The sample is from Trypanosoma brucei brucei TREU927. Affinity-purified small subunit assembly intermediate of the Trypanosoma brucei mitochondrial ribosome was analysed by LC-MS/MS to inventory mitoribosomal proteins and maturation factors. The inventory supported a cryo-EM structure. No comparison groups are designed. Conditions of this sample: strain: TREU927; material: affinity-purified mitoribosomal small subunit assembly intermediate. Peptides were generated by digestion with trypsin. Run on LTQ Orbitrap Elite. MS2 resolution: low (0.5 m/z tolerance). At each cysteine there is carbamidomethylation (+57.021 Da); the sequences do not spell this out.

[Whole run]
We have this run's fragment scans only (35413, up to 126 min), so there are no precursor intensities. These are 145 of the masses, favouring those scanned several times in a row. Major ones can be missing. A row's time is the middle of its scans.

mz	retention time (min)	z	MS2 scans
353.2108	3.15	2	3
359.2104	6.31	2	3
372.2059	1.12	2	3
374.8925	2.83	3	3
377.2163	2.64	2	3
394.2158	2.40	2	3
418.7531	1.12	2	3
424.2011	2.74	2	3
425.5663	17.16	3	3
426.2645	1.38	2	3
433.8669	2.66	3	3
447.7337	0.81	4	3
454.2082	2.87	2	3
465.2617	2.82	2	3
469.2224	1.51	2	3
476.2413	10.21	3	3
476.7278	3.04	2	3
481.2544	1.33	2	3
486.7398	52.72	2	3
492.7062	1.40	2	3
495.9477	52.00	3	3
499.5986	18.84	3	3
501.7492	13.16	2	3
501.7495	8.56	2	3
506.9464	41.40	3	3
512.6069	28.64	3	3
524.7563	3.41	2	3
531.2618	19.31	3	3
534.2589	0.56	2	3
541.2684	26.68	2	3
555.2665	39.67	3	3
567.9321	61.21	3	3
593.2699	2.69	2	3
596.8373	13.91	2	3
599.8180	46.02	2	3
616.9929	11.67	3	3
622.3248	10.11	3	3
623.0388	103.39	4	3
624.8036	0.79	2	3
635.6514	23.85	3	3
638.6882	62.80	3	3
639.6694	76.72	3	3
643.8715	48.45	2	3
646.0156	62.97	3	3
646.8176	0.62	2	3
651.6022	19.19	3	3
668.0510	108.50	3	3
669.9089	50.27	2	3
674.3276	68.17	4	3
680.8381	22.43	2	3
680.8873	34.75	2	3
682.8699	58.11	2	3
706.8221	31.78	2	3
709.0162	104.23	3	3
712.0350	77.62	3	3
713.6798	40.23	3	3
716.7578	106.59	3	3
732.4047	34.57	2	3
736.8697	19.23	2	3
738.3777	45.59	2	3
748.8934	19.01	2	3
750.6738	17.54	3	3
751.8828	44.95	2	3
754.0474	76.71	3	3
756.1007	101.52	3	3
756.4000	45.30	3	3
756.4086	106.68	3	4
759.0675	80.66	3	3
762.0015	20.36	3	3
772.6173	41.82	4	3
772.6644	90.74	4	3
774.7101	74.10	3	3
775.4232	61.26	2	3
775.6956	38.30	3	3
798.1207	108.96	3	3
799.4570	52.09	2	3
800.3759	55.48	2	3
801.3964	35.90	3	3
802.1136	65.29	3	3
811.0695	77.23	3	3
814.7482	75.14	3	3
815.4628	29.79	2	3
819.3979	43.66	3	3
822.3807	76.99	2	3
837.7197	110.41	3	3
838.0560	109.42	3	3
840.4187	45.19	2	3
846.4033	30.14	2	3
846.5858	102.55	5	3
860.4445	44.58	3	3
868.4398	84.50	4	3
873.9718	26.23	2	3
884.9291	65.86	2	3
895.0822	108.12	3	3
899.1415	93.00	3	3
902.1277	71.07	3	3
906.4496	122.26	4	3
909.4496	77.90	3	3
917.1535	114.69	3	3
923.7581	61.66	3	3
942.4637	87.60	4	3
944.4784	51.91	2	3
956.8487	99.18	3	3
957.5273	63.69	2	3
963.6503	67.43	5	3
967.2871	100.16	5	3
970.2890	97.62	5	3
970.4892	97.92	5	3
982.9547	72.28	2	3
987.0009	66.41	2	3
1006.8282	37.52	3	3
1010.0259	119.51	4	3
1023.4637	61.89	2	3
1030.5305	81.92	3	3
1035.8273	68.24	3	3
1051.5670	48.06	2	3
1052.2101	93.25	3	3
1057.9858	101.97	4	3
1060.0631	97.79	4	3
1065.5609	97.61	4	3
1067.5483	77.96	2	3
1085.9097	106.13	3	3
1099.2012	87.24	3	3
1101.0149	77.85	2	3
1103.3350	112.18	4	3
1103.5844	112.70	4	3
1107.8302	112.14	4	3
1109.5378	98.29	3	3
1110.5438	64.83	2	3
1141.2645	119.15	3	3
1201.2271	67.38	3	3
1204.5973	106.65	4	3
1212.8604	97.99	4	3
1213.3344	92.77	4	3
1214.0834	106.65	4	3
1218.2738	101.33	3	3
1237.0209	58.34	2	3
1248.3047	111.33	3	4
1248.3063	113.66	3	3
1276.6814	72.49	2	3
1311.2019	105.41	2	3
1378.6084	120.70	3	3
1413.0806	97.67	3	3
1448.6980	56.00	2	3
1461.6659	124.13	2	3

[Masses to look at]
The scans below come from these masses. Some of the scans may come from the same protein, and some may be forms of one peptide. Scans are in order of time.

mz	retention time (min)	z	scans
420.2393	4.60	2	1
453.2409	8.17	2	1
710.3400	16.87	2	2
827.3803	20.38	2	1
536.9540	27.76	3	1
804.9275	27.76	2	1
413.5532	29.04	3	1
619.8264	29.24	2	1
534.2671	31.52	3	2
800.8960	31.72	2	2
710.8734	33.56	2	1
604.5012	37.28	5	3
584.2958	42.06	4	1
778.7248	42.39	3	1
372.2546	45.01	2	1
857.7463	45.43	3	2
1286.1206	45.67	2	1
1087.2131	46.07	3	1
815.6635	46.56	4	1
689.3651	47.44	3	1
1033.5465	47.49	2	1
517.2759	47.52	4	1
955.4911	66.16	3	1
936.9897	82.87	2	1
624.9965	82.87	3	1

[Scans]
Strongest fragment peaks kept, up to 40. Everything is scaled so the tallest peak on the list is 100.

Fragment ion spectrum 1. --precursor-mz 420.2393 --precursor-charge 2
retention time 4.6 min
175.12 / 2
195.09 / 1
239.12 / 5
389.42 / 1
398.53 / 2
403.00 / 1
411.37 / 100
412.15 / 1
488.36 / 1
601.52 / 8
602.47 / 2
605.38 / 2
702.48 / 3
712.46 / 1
Match: HTLAIER (almost certain, 99%)
Explained peaks: y1 175.12 | y5 601.52 | y6 702.48 | b2 239.12 | parent-H2O^2+ 411.37 | y5 isotope 602.47

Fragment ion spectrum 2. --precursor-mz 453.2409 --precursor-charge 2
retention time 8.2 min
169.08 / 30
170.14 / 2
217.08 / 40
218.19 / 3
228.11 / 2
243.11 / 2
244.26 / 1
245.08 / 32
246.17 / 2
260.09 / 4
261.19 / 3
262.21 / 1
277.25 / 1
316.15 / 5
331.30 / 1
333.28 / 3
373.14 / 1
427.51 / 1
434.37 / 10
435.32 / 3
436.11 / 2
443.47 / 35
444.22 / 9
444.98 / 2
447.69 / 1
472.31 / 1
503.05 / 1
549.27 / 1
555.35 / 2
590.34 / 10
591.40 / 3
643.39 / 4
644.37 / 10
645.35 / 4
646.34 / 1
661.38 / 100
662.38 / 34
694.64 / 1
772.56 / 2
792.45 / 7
Match: IMAGVTGEK (highly likely, 95%)
Explained peaks: y3 333.28 | y4 434.37 | y6 590.34 | y7 661.38 | y8 792.45 | b2 245.08 | b5 472.31 | y7-H2O 643.39 | y7-NH3 644.37 | a2 217.08 | parent-H2O^2+ 444.22 | y4 isotope 435.32 | y6 isotope 591.40 | y7-NH3 isotope 645.35 | y7 isotope 662.38

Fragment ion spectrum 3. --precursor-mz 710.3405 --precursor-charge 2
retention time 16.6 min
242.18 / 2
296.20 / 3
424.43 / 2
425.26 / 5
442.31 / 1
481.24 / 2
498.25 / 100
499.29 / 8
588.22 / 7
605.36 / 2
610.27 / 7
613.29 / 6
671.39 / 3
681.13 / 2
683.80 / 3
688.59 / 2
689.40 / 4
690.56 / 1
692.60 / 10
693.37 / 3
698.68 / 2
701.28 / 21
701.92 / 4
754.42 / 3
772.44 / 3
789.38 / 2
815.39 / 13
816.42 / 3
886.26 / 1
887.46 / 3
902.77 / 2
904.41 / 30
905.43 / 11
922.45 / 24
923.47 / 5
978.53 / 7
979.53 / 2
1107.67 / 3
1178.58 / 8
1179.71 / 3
Match: QIAEYTTDPPER (almost certain, 99%)
Explained peaks: y4 498.25 | y5 613.29 | y7 815.39 | y8 978.53 | y9 1107.67 | y10 1178.58 | b2 242.18 | b4 442.31 | b5 605.36 | b8 922.45 | y4-NH3 481.24 | b3-NH3 296.20 | b4-NH3 425.26 | b5-NH3 588.22 | b6-NH3 689.40 | b7-H2O 789.38 | b8-H2O 904.41 | parent-H2O^2+ 701.28 | y4 isotope 499.29 | b6-NH3 isotope 690.56 | y7 isotope 816.42 | b8 isotope 923.47 | y8 isotope 979.53 | y10 isotope 1179.71

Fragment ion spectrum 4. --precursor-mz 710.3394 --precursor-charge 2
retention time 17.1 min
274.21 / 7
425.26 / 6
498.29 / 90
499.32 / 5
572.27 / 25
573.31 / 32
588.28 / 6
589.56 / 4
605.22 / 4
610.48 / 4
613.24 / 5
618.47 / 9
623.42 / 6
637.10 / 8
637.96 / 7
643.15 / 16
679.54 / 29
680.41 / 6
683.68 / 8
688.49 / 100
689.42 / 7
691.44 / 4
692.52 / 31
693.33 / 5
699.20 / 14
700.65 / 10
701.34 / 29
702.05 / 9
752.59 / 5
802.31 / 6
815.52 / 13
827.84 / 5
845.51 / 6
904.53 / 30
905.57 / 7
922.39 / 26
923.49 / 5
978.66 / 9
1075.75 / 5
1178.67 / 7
Same precursor as scan 3. The peaks in common include that scan's b5, b8, y4, y5, y7, y8 and y10.
Match: QIAEYTTDPPER (highly likely, 90%)
Explained peaks: y4 498.29 | y5 613.24 | y7 815.52 | y8 978.66 | y10 1178.67 | b5 605.22 | b8 922.39 | b4-NH3 425.26 | b5-NH3 588.28 | b6-H2O 688.49 | b8-H2O 904.53 | parent-H2O^2+ 701.34 | y4 isotope 499.32 | b8 isotope 923.49

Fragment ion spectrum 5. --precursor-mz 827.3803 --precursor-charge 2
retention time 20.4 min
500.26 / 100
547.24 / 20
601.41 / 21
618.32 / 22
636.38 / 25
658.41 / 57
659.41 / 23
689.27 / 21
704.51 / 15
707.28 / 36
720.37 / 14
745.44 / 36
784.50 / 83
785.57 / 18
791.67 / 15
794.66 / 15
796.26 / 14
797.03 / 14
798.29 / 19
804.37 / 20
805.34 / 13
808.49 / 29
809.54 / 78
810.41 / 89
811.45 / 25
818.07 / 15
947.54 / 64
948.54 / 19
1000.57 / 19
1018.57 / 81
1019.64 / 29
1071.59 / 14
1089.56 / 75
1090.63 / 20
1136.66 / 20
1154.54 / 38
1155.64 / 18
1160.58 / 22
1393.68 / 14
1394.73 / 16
Match: SCVFAAADSSGTPAAGGK (almost certain, 99%)
Explained peaks: y6 500.26 | y7 601.41 | y8 658.41 | y9 745.44 | y11 947.54 | y12 1018.57 | y13 1089.56 | y14 1160.58 | b6 636.38 | b7 707.28 | b12 1154.54 | b15 1393.68 | y12-H2O 1000.57 | y13-H2O 1071.59 | b5-H2O 547.24 | b6-H2O 618.32 | b7-H2O 689.27 | b8-H2O 804.37 | y8 isotope 659.41 | b8-H2O isotope 805.34 | y11 isotope 948.54 | y12 isotope 1019.64 | y13 isotope 1090.63 | b12 isotope 1155.64 | b15 isotope 1394.73

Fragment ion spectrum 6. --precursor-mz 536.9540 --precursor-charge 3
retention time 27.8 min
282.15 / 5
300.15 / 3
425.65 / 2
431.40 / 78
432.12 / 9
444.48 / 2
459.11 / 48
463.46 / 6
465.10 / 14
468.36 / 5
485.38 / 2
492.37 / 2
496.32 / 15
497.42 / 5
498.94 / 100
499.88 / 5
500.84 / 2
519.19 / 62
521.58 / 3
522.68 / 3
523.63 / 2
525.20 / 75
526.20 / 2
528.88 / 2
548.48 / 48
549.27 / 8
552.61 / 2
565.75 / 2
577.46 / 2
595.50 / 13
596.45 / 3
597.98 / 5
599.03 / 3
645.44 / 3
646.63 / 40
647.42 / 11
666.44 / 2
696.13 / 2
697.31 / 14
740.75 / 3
Match: ESTPVVAHSQLVWR (almost certain, 99%)
Explained peaks: y7^2+ 463.46 | y8^2+ 498.94 | y9^2+ 548.48 | y10^2+ 597.98 | y11^2+ 646.63 | y11^3+ 431.40 | y12^2+ 697.31 | y12^3+ 465.10 | b10^2+ 519.19 | b3-H2O 300.15 | b5-H2O 496.32 | b6-H2O 595.50 | b5-H2O isotope 497.42 | b6-H2O isotope 596.45

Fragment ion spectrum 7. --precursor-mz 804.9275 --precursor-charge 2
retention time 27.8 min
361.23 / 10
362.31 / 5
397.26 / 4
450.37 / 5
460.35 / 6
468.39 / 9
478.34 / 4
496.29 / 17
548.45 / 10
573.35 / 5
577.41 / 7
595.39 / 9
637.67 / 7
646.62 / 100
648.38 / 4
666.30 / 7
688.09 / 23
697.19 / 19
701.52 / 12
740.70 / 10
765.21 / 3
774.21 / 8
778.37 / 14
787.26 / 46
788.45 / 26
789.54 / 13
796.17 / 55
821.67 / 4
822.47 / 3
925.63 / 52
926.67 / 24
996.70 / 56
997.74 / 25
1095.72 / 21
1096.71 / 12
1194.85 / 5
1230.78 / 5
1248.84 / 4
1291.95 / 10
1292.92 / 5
Same neutral mass as scan 6, at another charge and at about the same time. Shared peaks include scan 6's y9^2+, y11^2+ and y12^2+.
Match: ESTPVVAHSQLVWR (almost certain, 99%)
Explained peaks: y2 361.23 | y3 460.35 | y4 573.35 | y5 701.52 | y7 925.63 | y8 996.70 | y9 1095.72 | y9^2+ 548.45 | y10 1194.85 | y11 1291.95 | y11^2+ 646.62 | y12^2+ 697.19 | y13^2+ 740.70 | b8 821.67 | b12 1248.84 | y11-H2O^2+ 637.67 | y12-H2O^2+ 688.09 | b4-H2O 397.26 | b5-H2O 496.29 | b6-H2O 595.39 | b7-H2O 666.30 | b12-H2O 1230.78 | parent-H2O^2+ 796.17 | y7 isotope 926.67 | y8 isotope 997.74 | y9 isotope 1096.71 | y11 isotope 1292.92

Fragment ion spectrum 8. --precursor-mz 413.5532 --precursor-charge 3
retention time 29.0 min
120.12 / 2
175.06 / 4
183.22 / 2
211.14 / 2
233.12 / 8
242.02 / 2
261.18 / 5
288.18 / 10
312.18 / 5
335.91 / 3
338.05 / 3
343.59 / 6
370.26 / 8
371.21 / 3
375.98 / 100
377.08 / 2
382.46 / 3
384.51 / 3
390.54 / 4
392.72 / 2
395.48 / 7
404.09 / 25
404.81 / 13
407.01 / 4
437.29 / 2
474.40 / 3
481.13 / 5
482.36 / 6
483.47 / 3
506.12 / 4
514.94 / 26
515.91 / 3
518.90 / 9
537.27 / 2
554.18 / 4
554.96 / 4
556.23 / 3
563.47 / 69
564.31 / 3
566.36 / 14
Match: IPWTMQGLHR (almost certain, 99%)
Explained peaks: y1 175.06 | y2 312.18 | y4 482.36 | y8^2+ 514.94 | y9^2+ 563.47 | y9^3+ 375.98 | b2 211.14 | a2 183.22

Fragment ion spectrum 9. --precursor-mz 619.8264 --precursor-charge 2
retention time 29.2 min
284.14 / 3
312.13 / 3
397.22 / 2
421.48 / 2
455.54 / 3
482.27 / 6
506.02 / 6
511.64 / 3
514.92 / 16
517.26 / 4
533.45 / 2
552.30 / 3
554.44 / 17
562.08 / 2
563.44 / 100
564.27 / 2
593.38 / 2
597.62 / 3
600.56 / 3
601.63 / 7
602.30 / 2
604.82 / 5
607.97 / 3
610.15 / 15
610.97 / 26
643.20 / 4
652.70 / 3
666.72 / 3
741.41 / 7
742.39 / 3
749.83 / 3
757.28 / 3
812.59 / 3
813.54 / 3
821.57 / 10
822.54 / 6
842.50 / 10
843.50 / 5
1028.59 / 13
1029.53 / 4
The same neutral mass as scan 8, at another charge and at about the same time. The peaks in common include scan 8's y2, y4, y8^2+ and y9^2+.
Match: IPWTMQGLHR (almost certain, 99%)
Explained peaks: y2 312.13 | y4 482.27 | y5 610.15 | y6 741.41 | y7 842.50 | y8 1028.59 | y8^2+ 514.92 | y9^2+ 563.44 | b3 397.22 | b6 757.28 | y5-NH3 593.38 | y9-H2O^2+ 554.44 | parent-H2O^2+ 610.97 | y6 isotope 742.39 | y7 isotope 843.50 | y8 isotope 1029.53

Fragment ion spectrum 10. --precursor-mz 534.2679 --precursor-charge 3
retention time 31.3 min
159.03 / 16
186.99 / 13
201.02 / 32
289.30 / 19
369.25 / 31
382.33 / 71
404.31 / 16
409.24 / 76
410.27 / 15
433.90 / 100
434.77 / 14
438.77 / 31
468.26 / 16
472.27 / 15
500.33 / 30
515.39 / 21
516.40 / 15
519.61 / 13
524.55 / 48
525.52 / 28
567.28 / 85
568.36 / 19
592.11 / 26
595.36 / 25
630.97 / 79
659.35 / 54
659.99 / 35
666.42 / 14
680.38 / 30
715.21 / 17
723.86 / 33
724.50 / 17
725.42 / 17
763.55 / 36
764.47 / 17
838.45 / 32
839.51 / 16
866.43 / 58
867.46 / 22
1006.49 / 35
Match: GPEGPTGELPAWPHR (almost certain, 99%)
Explained peaks: y3 409.24 | y4 595.36 | y5 666.42 | y6 763.55 | y6^2+ 382.33 | y7^2+ 438.77 | y11^2+ 630.97 | y12^2+ 659.35 | y13^2+ 723.86 | y14^3+ 515.39 | b8 725.42 | b9 838.45 | b10^2+ 468.26 | b11 1006.49 | Imm-W 159.03 | y6 isotope 764.47 | b9 isotope 839.51

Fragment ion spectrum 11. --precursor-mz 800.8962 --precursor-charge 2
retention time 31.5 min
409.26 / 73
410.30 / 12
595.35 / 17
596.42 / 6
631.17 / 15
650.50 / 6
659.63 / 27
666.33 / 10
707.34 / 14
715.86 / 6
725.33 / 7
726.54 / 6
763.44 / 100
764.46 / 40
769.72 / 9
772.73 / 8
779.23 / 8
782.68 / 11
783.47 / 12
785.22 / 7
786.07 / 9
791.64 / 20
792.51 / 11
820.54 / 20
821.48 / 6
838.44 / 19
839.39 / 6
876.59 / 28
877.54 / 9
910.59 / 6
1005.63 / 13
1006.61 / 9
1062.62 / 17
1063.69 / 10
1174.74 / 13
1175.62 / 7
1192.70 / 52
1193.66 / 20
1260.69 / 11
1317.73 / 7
Same neutral mass as scan 10, at another charge and at about the same time. The peaks in common include scan 10's b8, b9, y3, y4, y5, y6, y11^2+ and y12^2+.
Match: GPEGPTGELPAWPHR (almost certain, 99%)
Explained peaks: y3 409.26 | y4 595.35 | y5 666.33 | y6 763.44 | y7 876.59 | y8 1005.63 | y9 1062.62 | y11 1260.69 | y11^2+ 631.17 | y12 1317.73 | y12^2+ 659.63 | y14^2+ 772.73 | b8 725.33 | b9 838.44 | b12 1192.70 | y12-H2O^2+ 650.50 | b8-H2O 707.34 | y3 isotope 410.30 | y6 isotope 764.46 | b9 isotope 839.39 | y7 isotope 877.54 | y9 isotope 1063.69 | b12 isotope 1193.66

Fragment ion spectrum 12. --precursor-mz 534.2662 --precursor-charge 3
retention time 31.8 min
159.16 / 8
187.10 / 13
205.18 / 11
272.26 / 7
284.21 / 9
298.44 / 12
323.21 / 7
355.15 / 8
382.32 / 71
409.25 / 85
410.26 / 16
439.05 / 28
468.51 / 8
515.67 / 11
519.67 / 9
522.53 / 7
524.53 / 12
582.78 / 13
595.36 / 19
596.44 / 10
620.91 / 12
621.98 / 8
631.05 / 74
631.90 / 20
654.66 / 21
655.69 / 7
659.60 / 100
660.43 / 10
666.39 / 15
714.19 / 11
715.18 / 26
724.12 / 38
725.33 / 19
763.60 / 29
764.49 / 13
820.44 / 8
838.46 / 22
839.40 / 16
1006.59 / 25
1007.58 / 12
The same neutral mass as scan 11, in a different charge state and at about the same time. Shared peaks include scan 11's b9, y3, y4, y5, y11^2+ and y12^2+.
Match: GPEGPTGELPAWPHR (almost certain, 99%)
Explained peaks: y3 409.25 | y3^2+ 205.18 | y4 595.36 | y5 666.39 | y6^2+ 382.32 | y7^2+ 439.05 | y10^2+ 582.78 | y11^2+ 631.05 | y12^2+ 659.60 | y13^2+ 724.12 | y14^3+ 515.67 | b3 284.21 | b9 838.46 | b10^2+ 468.51 | b11 1006.59 | b14^2+ 714.19 | b4-H2O 323.21 | b9-H2O 820.44 | y4^2+ or b7^2+ 298.44 | y14-H2O^2+ or y6 763.60 | Imm-W 159.16 | y4 isotope 596.44 | b11 isotope 1007.58

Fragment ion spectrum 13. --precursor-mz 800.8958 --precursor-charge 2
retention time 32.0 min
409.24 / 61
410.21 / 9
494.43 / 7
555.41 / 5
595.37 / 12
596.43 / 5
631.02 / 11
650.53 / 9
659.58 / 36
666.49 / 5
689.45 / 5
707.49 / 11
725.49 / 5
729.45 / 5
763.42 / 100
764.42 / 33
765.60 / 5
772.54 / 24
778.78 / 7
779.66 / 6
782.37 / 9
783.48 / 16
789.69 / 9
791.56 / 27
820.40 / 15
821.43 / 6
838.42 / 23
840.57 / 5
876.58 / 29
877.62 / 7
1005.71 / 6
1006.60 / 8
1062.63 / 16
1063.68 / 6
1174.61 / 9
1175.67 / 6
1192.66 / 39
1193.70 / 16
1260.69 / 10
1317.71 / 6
The same neutral mass as scan 12, at another charge and at about the same time. Recurring here: scan 12's b9, b11, y3, y4, y5, y11^2+ and y12^2+.
Match: GPEGPTGELPAWPHR (almost certain, 99%)
Explained peaks: y3 409.24 | y4 595.37 | y5 666.49 | y6 763.42 | y7 876.58 | y8 1005.71 | y9 1062.63 | y11 1260.69 | y11^2+ 631.02 | y12 1317.71 | y12^2+ 659.58 | y14^2+ 772.54 | b8 725.49 | b9 838.42 | b11 1006.60 | b12 1192.66 | y8-H2O^2+ 494.43 | y12-H2O^2+ 650.53 | b8-H2O 707.49 | b9-H2O 820.40 | b12-H2O 1174.61 | y6 isotope 764.42 | y7 isotope 877.62 | y9 isotope 1063.68 | b12-H2O isotope 1175.67 | b12 isotope 1193.70

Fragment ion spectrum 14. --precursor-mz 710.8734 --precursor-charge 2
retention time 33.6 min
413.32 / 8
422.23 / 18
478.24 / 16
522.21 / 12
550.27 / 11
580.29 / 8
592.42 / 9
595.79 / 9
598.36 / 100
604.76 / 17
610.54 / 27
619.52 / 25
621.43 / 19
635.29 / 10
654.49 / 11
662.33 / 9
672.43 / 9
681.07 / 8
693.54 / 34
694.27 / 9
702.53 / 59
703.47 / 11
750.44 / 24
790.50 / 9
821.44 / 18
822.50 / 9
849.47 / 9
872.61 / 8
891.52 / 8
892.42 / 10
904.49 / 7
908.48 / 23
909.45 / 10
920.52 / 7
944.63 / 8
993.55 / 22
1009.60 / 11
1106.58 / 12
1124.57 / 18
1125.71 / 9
Match: LMALTTQAISESR (highly likely, 90%)
Explained peaks: y4 478.24 | y6 662.33 | y7 790.50 | y8 891.52 | y12^2+ 654.49

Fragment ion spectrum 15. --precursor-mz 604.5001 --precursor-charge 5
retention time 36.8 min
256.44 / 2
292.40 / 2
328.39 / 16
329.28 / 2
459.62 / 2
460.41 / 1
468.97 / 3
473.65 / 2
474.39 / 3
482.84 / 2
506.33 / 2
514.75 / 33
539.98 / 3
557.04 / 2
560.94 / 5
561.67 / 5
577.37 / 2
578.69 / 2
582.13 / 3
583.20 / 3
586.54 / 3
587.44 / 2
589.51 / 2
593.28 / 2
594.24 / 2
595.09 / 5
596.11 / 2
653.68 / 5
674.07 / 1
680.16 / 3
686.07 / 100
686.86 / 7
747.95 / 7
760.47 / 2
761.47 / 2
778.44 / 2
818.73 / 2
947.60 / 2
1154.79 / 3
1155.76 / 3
Match: unidentified

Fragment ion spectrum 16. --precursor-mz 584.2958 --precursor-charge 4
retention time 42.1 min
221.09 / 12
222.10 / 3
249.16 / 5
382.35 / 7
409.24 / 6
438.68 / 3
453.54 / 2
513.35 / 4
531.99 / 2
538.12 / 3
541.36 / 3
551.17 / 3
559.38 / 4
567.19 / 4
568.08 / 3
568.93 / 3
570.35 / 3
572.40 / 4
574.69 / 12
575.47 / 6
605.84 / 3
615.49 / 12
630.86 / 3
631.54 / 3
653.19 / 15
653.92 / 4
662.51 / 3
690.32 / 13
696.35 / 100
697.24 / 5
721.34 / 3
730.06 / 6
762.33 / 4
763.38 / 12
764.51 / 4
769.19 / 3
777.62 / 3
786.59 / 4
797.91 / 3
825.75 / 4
Against scan 10, the neutral mass is about 733.37 Da heavier. Recurring here: scan 10's y3, y6 and y11^2+.
Match: TFELSRGPEGPTGELPAWPHR (highly likely, 90%)
Explained peaks: y3 409.24 | y6 763.38 | y11^2+ 630.86 | y17^3+ 615.49 | y18^3+ 653.19 | y19^3+ 696.35 | b2 249.16 | b14^2+ 730.06 | b15^2+ 786.59 | a2 221.09 | y6 isotope 764.51

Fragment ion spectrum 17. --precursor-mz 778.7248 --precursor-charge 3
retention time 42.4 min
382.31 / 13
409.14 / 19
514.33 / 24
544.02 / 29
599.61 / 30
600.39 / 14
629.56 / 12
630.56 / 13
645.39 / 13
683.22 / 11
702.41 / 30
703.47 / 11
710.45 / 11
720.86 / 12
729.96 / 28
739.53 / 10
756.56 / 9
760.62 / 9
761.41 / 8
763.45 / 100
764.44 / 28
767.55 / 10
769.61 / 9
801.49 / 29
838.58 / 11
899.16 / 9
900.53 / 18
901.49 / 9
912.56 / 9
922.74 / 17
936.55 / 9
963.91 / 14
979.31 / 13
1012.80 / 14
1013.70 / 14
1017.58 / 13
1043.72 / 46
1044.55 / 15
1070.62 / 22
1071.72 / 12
Same neutral mass as scan 16, in a different charge state and at about the same time. Recurring here: scan 16's b14^2+, y3 and y6.
Match: TFELSRGPEGPTGELPAWPHR (highly likely, 90%)
Explained peaks: y3 409.14 | y6 763.45 | y6^2+ 382.31 | y17^2+ 922.74 | y18^2+ 979.31 | y19^2+ 1043.72 | b9 1017.58 | b14^2+ 729.96 | b18^2+ 963.91 | b14-H2O^2+ or b20^3+ 720.86 | y6 isotope 764.44

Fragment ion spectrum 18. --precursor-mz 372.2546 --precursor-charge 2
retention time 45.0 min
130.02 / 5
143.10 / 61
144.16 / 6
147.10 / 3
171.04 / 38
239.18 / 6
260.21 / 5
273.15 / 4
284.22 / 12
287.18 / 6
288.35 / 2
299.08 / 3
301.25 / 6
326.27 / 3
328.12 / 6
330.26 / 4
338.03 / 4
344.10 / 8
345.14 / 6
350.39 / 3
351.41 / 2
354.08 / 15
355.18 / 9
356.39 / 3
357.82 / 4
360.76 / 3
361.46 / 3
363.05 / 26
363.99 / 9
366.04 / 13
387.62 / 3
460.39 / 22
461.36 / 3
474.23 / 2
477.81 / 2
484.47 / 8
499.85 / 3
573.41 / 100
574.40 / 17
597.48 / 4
Match: GLLSLLK (more likely than not, 75%) or other (less likely, 25%)
Explained peaks: y1 147.10 | y2 260.21 | y4 460.39 | y5 573.41 | b2 171.04 | b3 284.22 | b5 484.47 | b6 597.48 | a2 143.10 | parent-H2O^2+ 363.05 | y4 isotope 461.36 | y5 isotope 574.40

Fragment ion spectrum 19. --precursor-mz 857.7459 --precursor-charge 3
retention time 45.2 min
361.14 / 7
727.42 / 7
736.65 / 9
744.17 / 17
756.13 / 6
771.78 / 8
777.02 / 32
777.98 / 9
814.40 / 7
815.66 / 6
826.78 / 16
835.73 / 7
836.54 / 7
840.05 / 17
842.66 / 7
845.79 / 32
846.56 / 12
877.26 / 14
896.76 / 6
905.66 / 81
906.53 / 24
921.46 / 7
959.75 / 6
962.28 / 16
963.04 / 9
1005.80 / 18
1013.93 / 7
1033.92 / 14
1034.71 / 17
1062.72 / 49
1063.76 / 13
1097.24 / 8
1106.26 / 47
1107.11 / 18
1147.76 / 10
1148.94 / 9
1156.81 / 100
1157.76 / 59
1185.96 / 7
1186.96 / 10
Match: CVTSGGSIGTVGESPLCVAEHGLQR (highly likely, 90%)
Explained peaks: y14^2+ 777.02 | y15^2+ 826.78 | y16^2+ 877.26 | y17^2+ 905.66 | y18^2+ 962.28 | y19^2+ 1005.80 | y20^2+ 1033.92 | y21^2+ 1062.72 | y22^2+ 1106.26 | y23^2+ 1156.81 | y23^3+ 771.78 | b3 361.14 | y22-H2O^2+ 1097.24 | y23-H2O^2+ 1147.76

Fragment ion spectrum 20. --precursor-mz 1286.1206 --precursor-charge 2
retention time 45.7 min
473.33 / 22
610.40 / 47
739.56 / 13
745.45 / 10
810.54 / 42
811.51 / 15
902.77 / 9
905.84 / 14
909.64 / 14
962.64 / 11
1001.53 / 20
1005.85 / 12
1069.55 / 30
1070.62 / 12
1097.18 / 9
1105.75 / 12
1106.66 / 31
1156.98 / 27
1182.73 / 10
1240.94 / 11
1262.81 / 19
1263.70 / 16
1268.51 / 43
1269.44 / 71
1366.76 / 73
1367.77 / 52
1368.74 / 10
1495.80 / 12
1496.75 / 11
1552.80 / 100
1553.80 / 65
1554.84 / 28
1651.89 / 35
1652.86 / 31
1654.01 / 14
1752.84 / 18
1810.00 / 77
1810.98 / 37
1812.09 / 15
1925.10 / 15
Same neutral mass as scan 19, in a different charge state and at about the same time. The peaks in common include scan 19's y17^2+, y19^2+ and y23^2+.
Match: CVTSGGSIGTVGESPLCVAEHGLQR (almost certain, 99%)
Explained peaks: y4 473.33 | y5 610.40 | y7 810.54 | y8 909.64 | y9 1069.55 | y10 1182.73 | y12 1366.76 | y13 1495.80 | y14 1552.80 | y15 1651.89 | y16 1752.84 | y17 1810.00 | y17^2+ 905.84 | y19^2+ 1005.85 | y23^2+ 1156.98 | y22-H2O^2+ 1097.18 | b11-H2O 1001.53 | y6 or y13-H2O^2+ 739.56 | y7 isotope 811.51 | y9 isotope 1070.62 | y12 isotope 1367.77 | y13 isotope 1496.75 | y14 isotope 1553.80 | y15 isotope 1652.86 | y17 isotope 1810.98

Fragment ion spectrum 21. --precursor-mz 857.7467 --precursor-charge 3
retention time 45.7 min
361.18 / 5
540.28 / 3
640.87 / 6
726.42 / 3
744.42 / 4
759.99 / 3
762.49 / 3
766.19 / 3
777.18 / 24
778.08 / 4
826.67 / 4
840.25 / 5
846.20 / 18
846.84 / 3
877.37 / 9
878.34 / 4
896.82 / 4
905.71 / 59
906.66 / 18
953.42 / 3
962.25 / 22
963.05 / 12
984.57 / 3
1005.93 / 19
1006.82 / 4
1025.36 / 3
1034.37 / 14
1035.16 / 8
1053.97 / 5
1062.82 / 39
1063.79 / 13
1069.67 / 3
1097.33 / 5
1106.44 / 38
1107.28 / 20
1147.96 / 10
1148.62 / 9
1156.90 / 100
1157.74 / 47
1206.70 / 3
Same precursor as scan 19. The peaks in common include that scan's y16^2+, y17^2+, y18^2+, y19^2+, y20^2+, y21^2+, y22^2+ and y23^2+.
Match: CVTSGGSIGTVGESPLCVAEHGLQR (highly likely, 90%)
Explained peaks: y14^2+ 777.18 | y15^2+ 826.67 | y16^2+ 877.37 | y17^2+ 905.71 | y18^2+ 962.25 | y19^2+ 1005.93 | y20^2+ 1034.37 | y21^2+ 1062.82 | y22^2+ 1106.44 | y23^2+ 1156.90 | b3 361.18 | b8 762.49 | b8-H2O 744.42 | y23-H2O^2+ or y23-NH3^2+ 1147.96

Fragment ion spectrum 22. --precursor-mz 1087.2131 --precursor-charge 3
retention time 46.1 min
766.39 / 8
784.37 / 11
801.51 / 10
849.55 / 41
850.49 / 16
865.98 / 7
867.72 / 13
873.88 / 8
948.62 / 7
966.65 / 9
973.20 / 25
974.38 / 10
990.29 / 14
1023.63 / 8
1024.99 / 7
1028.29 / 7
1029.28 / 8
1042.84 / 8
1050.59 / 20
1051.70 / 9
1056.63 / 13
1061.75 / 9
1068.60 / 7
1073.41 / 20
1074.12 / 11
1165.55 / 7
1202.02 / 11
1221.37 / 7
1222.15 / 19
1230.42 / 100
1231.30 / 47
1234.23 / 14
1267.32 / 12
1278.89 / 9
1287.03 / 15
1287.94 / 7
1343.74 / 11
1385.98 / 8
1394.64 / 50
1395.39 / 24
Match: MGANVTNIGGTVSLSQCGNHISIVPPNLHGSK (highly likely, 90%)
Explained peaks: y8 849.55 | y9 948.62 | y10 1061.75 | y18^2+ 973.20 | y20^2+ 1073.41 | y23^2+ 1202.02 | y24^2+ 1230.42 | y25^2+ 1287.03 | y26^2+ 1343.74 | y27^2+ 1394.64 | b8 801.51 | b21^2+ 1056.63 | y24-H2O^2+ 1221.37 | b8-NH3 784.37 | y8 isotope 850.49

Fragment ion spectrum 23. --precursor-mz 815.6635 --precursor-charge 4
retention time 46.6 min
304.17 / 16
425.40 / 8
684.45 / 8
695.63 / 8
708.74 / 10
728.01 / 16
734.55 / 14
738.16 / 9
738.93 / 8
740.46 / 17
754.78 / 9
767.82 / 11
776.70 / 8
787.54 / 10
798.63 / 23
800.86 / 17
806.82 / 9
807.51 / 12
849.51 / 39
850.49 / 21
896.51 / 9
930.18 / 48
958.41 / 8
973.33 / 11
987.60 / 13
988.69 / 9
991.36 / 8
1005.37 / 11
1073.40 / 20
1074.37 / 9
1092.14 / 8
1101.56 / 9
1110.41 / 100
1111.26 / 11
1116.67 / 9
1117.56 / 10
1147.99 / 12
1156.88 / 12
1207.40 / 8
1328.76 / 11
Same neutral mass as scan 22, at another charge and at about the same time. Shared peaks include scan 22's y8, y18^2+ and y20^2+.
Match: MGANVTNIGGTVSLSQCGNHISIVPPNLHGSK (about even, 60%) or other (about even, 40%)
Explained peaks: y8 849.51 | y8^2+ 425.40 | y18^2+ 973.33 | y20^2+ 1073.40 | y26^3+ 896.51 | b23^2+ 1156.88 | y8 isotope 850.49

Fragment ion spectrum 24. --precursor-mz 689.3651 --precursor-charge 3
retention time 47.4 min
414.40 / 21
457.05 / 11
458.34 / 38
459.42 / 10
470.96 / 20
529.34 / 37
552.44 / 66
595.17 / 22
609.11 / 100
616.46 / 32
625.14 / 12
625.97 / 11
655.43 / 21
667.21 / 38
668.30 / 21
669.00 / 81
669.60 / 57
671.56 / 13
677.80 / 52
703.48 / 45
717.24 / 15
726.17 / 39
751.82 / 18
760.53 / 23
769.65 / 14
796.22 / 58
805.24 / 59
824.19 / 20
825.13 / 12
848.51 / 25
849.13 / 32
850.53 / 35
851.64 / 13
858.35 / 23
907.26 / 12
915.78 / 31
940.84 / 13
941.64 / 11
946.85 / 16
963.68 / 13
Match: VHDPQHILYLFSSASPVR (almost certain, 99%)
Explained peaks: y4 458.34 | y5 529.34 | y6 616.46 | y7 703.48 | y8 850.53 | y9 963.68 | y15^2+ 858.35 | y16^2+ 915.78 | b7^2+ 414.40 | b8^2+ 470.96 | b9^2+ 552.44 | b10^2+ 609.11 | b12^2+ 726.17 | b13^2+ 769.65 | b14^2+ 805.24 | b15^2+ 848.51 | b17^2+ 946.85 | b13-H2O^2+ 760.53 | y4 isotope 459.42 | y8 isotope 851.64

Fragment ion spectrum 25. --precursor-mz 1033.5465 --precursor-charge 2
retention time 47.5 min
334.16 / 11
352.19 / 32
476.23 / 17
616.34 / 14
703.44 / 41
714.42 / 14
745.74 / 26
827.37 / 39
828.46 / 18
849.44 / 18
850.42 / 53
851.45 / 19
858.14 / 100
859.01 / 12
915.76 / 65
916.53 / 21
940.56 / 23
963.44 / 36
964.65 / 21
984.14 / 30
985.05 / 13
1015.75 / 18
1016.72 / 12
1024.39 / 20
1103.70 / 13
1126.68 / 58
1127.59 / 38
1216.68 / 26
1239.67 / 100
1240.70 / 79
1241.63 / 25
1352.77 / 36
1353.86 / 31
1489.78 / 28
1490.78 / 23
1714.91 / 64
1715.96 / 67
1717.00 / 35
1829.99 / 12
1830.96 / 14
Same neutral mass as scan 24, at another charge and at about the same time. Shared peaks include scan 24's y6, y7, y8, y9, y15^2+ and y16^2+.
Match: VHDPQHILYLFSSASPVR (almost certain, 99%)
Explained peaks: y6 616.34 | y7 703.44 | y8 850.42 | y9 963.44 | y10 1126.68 | y11 1239.67 | y12 1352.77 | y13 1489.78 | y13^2+ 745.74 | y15 1714.91 | y15^2+ 858.14 | y16 1829.99 | y16^2+ 915.76 | y17^2+ 984.14 | b3 352.19 | b6 714.42 | b7 827.37 | b8 940.56 | b9 1103.70 | b10 1216.68 | b3-H2O 334.16 | parent-H2O^2+ 1024.39 | b7 isotope 828.46 | y8 isotope 851.45 | y10 isotope 1127.59 | y11 isotope 1240.70 | y12 isotope 1353.86 | y13 isotope 1490.78 | y15 isotope 1715.96 | y16 isotope 1830.96

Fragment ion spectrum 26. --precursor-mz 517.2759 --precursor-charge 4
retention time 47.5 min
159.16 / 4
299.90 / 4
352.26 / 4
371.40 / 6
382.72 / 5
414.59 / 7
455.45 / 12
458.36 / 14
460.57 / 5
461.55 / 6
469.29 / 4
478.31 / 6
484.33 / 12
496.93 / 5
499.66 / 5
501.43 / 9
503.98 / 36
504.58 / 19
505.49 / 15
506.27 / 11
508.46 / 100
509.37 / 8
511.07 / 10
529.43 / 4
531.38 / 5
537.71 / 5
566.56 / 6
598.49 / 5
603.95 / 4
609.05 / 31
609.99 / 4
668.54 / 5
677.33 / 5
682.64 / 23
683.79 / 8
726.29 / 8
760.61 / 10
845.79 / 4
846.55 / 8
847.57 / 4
The same neutral mass as scan 24, in a different charge state and at about the same time. Recurring here: that scan's b10^2+, b12^2+, y4 and y5.
Match: VHDPQHILYLFSSASPVR (almost certain, 99%)
Explained peaks: y3 371.40 | y4 458.36 | y5 529.43 | b10^2+ 609.05 | b11^2+ 682.64 | b11^3+ 455.45 | b12^2+ 726.29 | b12^3+ 484.33 | b13-H2O^2+ 760.61

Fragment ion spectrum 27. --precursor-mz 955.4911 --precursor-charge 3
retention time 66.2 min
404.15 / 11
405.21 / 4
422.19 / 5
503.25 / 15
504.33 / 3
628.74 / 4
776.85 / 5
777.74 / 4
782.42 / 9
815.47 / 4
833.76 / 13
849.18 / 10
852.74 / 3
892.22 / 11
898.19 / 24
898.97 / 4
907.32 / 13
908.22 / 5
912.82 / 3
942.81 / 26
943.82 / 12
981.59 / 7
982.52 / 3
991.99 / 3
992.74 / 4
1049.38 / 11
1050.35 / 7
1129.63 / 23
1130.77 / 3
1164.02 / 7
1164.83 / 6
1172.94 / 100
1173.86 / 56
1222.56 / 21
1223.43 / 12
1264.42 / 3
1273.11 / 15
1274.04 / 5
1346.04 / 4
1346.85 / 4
Match: (+42.01)-MFTVSCNVAFLCHPAVHHSLLLLR (highly likely, 90%)
Explained peaks: y13^2+ 776.85 | y14^2+ 833.76 | y15^2+ 907.32 | y16^2+ 942.81 | y17^2+ 991.99 | y18^2+ 1049.38 | y20^2+ 1172.94 | y20^3+ 782.42 | y21^2+ 1222.56 | y22^2+ 1273.11 | y22^3+ 849.18 | b3 422.19 | b8 981.59 | b3-H2O 404.15 | b4-H2O 503.25 | y15-H2O^2+ or y23^3+ 898.19 | b3-H2O isotope 405.21 | b4-H2O isotope 504.33 | b8 isotope 982.52

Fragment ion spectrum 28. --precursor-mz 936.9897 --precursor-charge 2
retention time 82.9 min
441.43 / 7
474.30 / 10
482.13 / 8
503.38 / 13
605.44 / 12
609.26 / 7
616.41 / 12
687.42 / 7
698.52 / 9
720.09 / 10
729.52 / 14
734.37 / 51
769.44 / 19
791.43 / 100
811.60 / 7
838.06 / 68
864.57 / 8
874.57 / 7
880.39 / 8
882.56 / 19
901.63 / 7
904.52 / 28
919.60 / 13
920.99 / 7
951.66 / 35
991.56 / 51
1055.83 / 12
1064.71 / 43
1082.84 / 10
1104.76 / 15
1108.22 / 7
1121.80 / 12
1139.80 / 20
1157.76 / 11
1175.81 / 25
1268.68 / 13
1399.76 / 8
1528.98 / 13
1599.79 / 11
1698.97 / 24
Match: AADDVLIALSIGEMEAVR (almost certain, 99%)
Explained peaks: y4 474.30 | y5 605.44 | y6 734.37 | y7 791.43 | y8 904.52 | y9 991.56 | y10 1104.76 | y11 1175.81 | y17^2+ 901.63 | b7 698.52 | b8 769.44 | b9 882.56 | b11 1082.84 | b12 1139.80 | b13 1268.68 | b14 1399.76 | b15 1528.98 | b16 1599.79 | b17 1698.97 | y11-H2O 1157.76 | b9-H2O 864.57 | b10-H2O 951.66 | b11-H2O 1064.71 | b12-H2O 1121.80

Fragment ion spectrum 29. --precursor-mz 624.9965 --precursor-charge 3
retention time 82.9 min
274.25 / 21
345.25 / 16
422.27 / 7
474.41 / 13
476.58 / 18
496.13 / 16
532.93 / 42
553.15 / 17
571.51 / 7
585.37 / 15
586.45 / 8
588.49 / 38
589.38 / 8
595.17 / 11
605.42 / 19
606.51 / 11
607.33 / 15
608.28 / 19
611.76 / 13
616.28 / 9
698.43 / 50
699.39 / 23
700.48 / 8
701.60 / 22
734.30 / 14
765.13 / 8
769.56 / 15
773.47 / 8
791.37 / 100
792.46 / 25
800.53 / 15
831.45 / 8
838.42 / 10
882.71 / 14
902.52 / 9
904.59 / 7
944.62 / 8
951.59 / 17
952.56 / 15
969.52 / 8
Same neutral mass as scan 28, in a different charge state and at about the same time. Shared peaks include scan 28's b7, b8, b9, y4, y5, y6, y7 and y8.
Match: AADDVLIALSIGEMEAVR (almost certain, 99%)
Explained peaks: y2 274.25 | y3 345.25 | y4 474.41 | y5 605.42 | y6 734.30 | y7 791.37 | y8 904.59 | y10^2+ 553.15 | y11^2+ 588.49 | y13^2+ 701.60 | b6 585.37 | b7 698.43 | b8 769.56 | b9 882.71 | b10 969.52 | b15^2+ 765.13 | b16^2+ 800.53 | y7-H2O 773.47 | b10-H2O 951.59 | b10-H2O^2+ 476.58 | b11-H2O^2+ 532.93 | b6 isotope 586.45 | b7 isotope 699.39 | y7 isotope 792.46

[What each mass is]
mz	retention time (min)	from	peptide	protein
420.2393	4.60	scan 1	HTLAIER	Tb04.3I12.420
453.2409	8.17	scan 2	IMAGVTGEK	Tb04.3I12.420
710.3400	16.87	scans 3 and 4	QIAEYTTDPPER	Tb04.3I12.420
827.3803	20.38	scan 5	SCVFAAADSSGTPAAGGK	KRET1
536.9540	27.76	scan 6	ESTPVVAHSQLVWR	Tb04.3I12.420
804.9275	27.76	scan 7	ESTPVVAHSQLVWR	Tb04.3I12.420
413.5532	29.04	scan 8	IPWTMQGLHR	Tb04.3I12.420
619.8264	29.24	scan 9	IPWTMQGLHR	Tb04.3I12.420
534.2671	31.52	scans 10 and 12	GPEGPTGELPAWPHR	Tb04.3I12.420
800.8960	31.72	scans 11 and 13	GPEGPTGELPAWPHR	Tb04.3I12.420
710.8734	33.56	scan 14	LMALTTQAISESR	KRET1
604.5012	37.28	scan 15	unknown	-
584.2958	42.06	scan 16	TFELSRGPEGPTGELPAWPHR	Tb04.3I12.420
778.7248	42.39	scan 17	TFELSRGPEGPTGELPAWPHR	Tb04.3I12.420
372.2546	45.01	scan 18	GLLSLLK (uncertain)	KRET1, if the peptide is right
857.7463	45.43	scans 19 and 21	CVTSGGSIGTVGESPLCVAEHGLQR	Tb04.3I12.420
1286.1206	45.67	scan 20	CVTSGGSIGTVGESPLCVAEHGLQR	Tb04.3I12.420
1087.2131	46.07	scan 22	MGANVTNIGGTVSLSQCGNHISIVPPNLHGSK	Tb04.3I12.420
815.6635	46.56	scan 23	MGANVTNIGGTVSLSQCGNHISIVPPNLHGSK (uncertain)	Tb04.3I12.420, if the peptide is right
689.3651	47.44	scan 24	VHDPQHILYLFSSASPVR	Tb04.3I12.420
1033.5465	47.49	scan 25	VHDPQHILYLFSSASPVR	Tb04.3I12.420
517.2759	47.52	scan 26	VHDPQHILYLFSSASPVR	Tb04.3I12.420
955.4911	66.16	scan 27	(+42.01)-MFTVSCNVAFLCHPAVHHSLLLLR	Tb04.3I12.420
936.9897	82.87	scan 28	AADDVLIALSIGEMEAVR	Tb04.3I12.420
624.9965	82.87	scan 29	AADDVLIALSIGEMEAVR	Tb04.3I12.420

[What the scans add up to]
- Scans 1, 2, 3, 4, 6, 7, 8, 9, 10, 11, 12, 13, 16, 17, 19, 20, 21, 22, 24, 25, 26, 27, 28 and 29: 12 peptides of Uncharacterized protein (Tb04.3I12.420, Q583E6). These scans cover residues 1-24, 30-111, 135-152, 226-260, 269-289 and 310-319 of its 319 residues. Scan 23 may belong here too.
- Scans 5 and 14: 2 peptides of Terminal uridylyltransferase 1 (KRET1, Q8WQX5). These scans cover residues 693-710 and 723-735 of its 976 residues. Scan 18 may belong here too.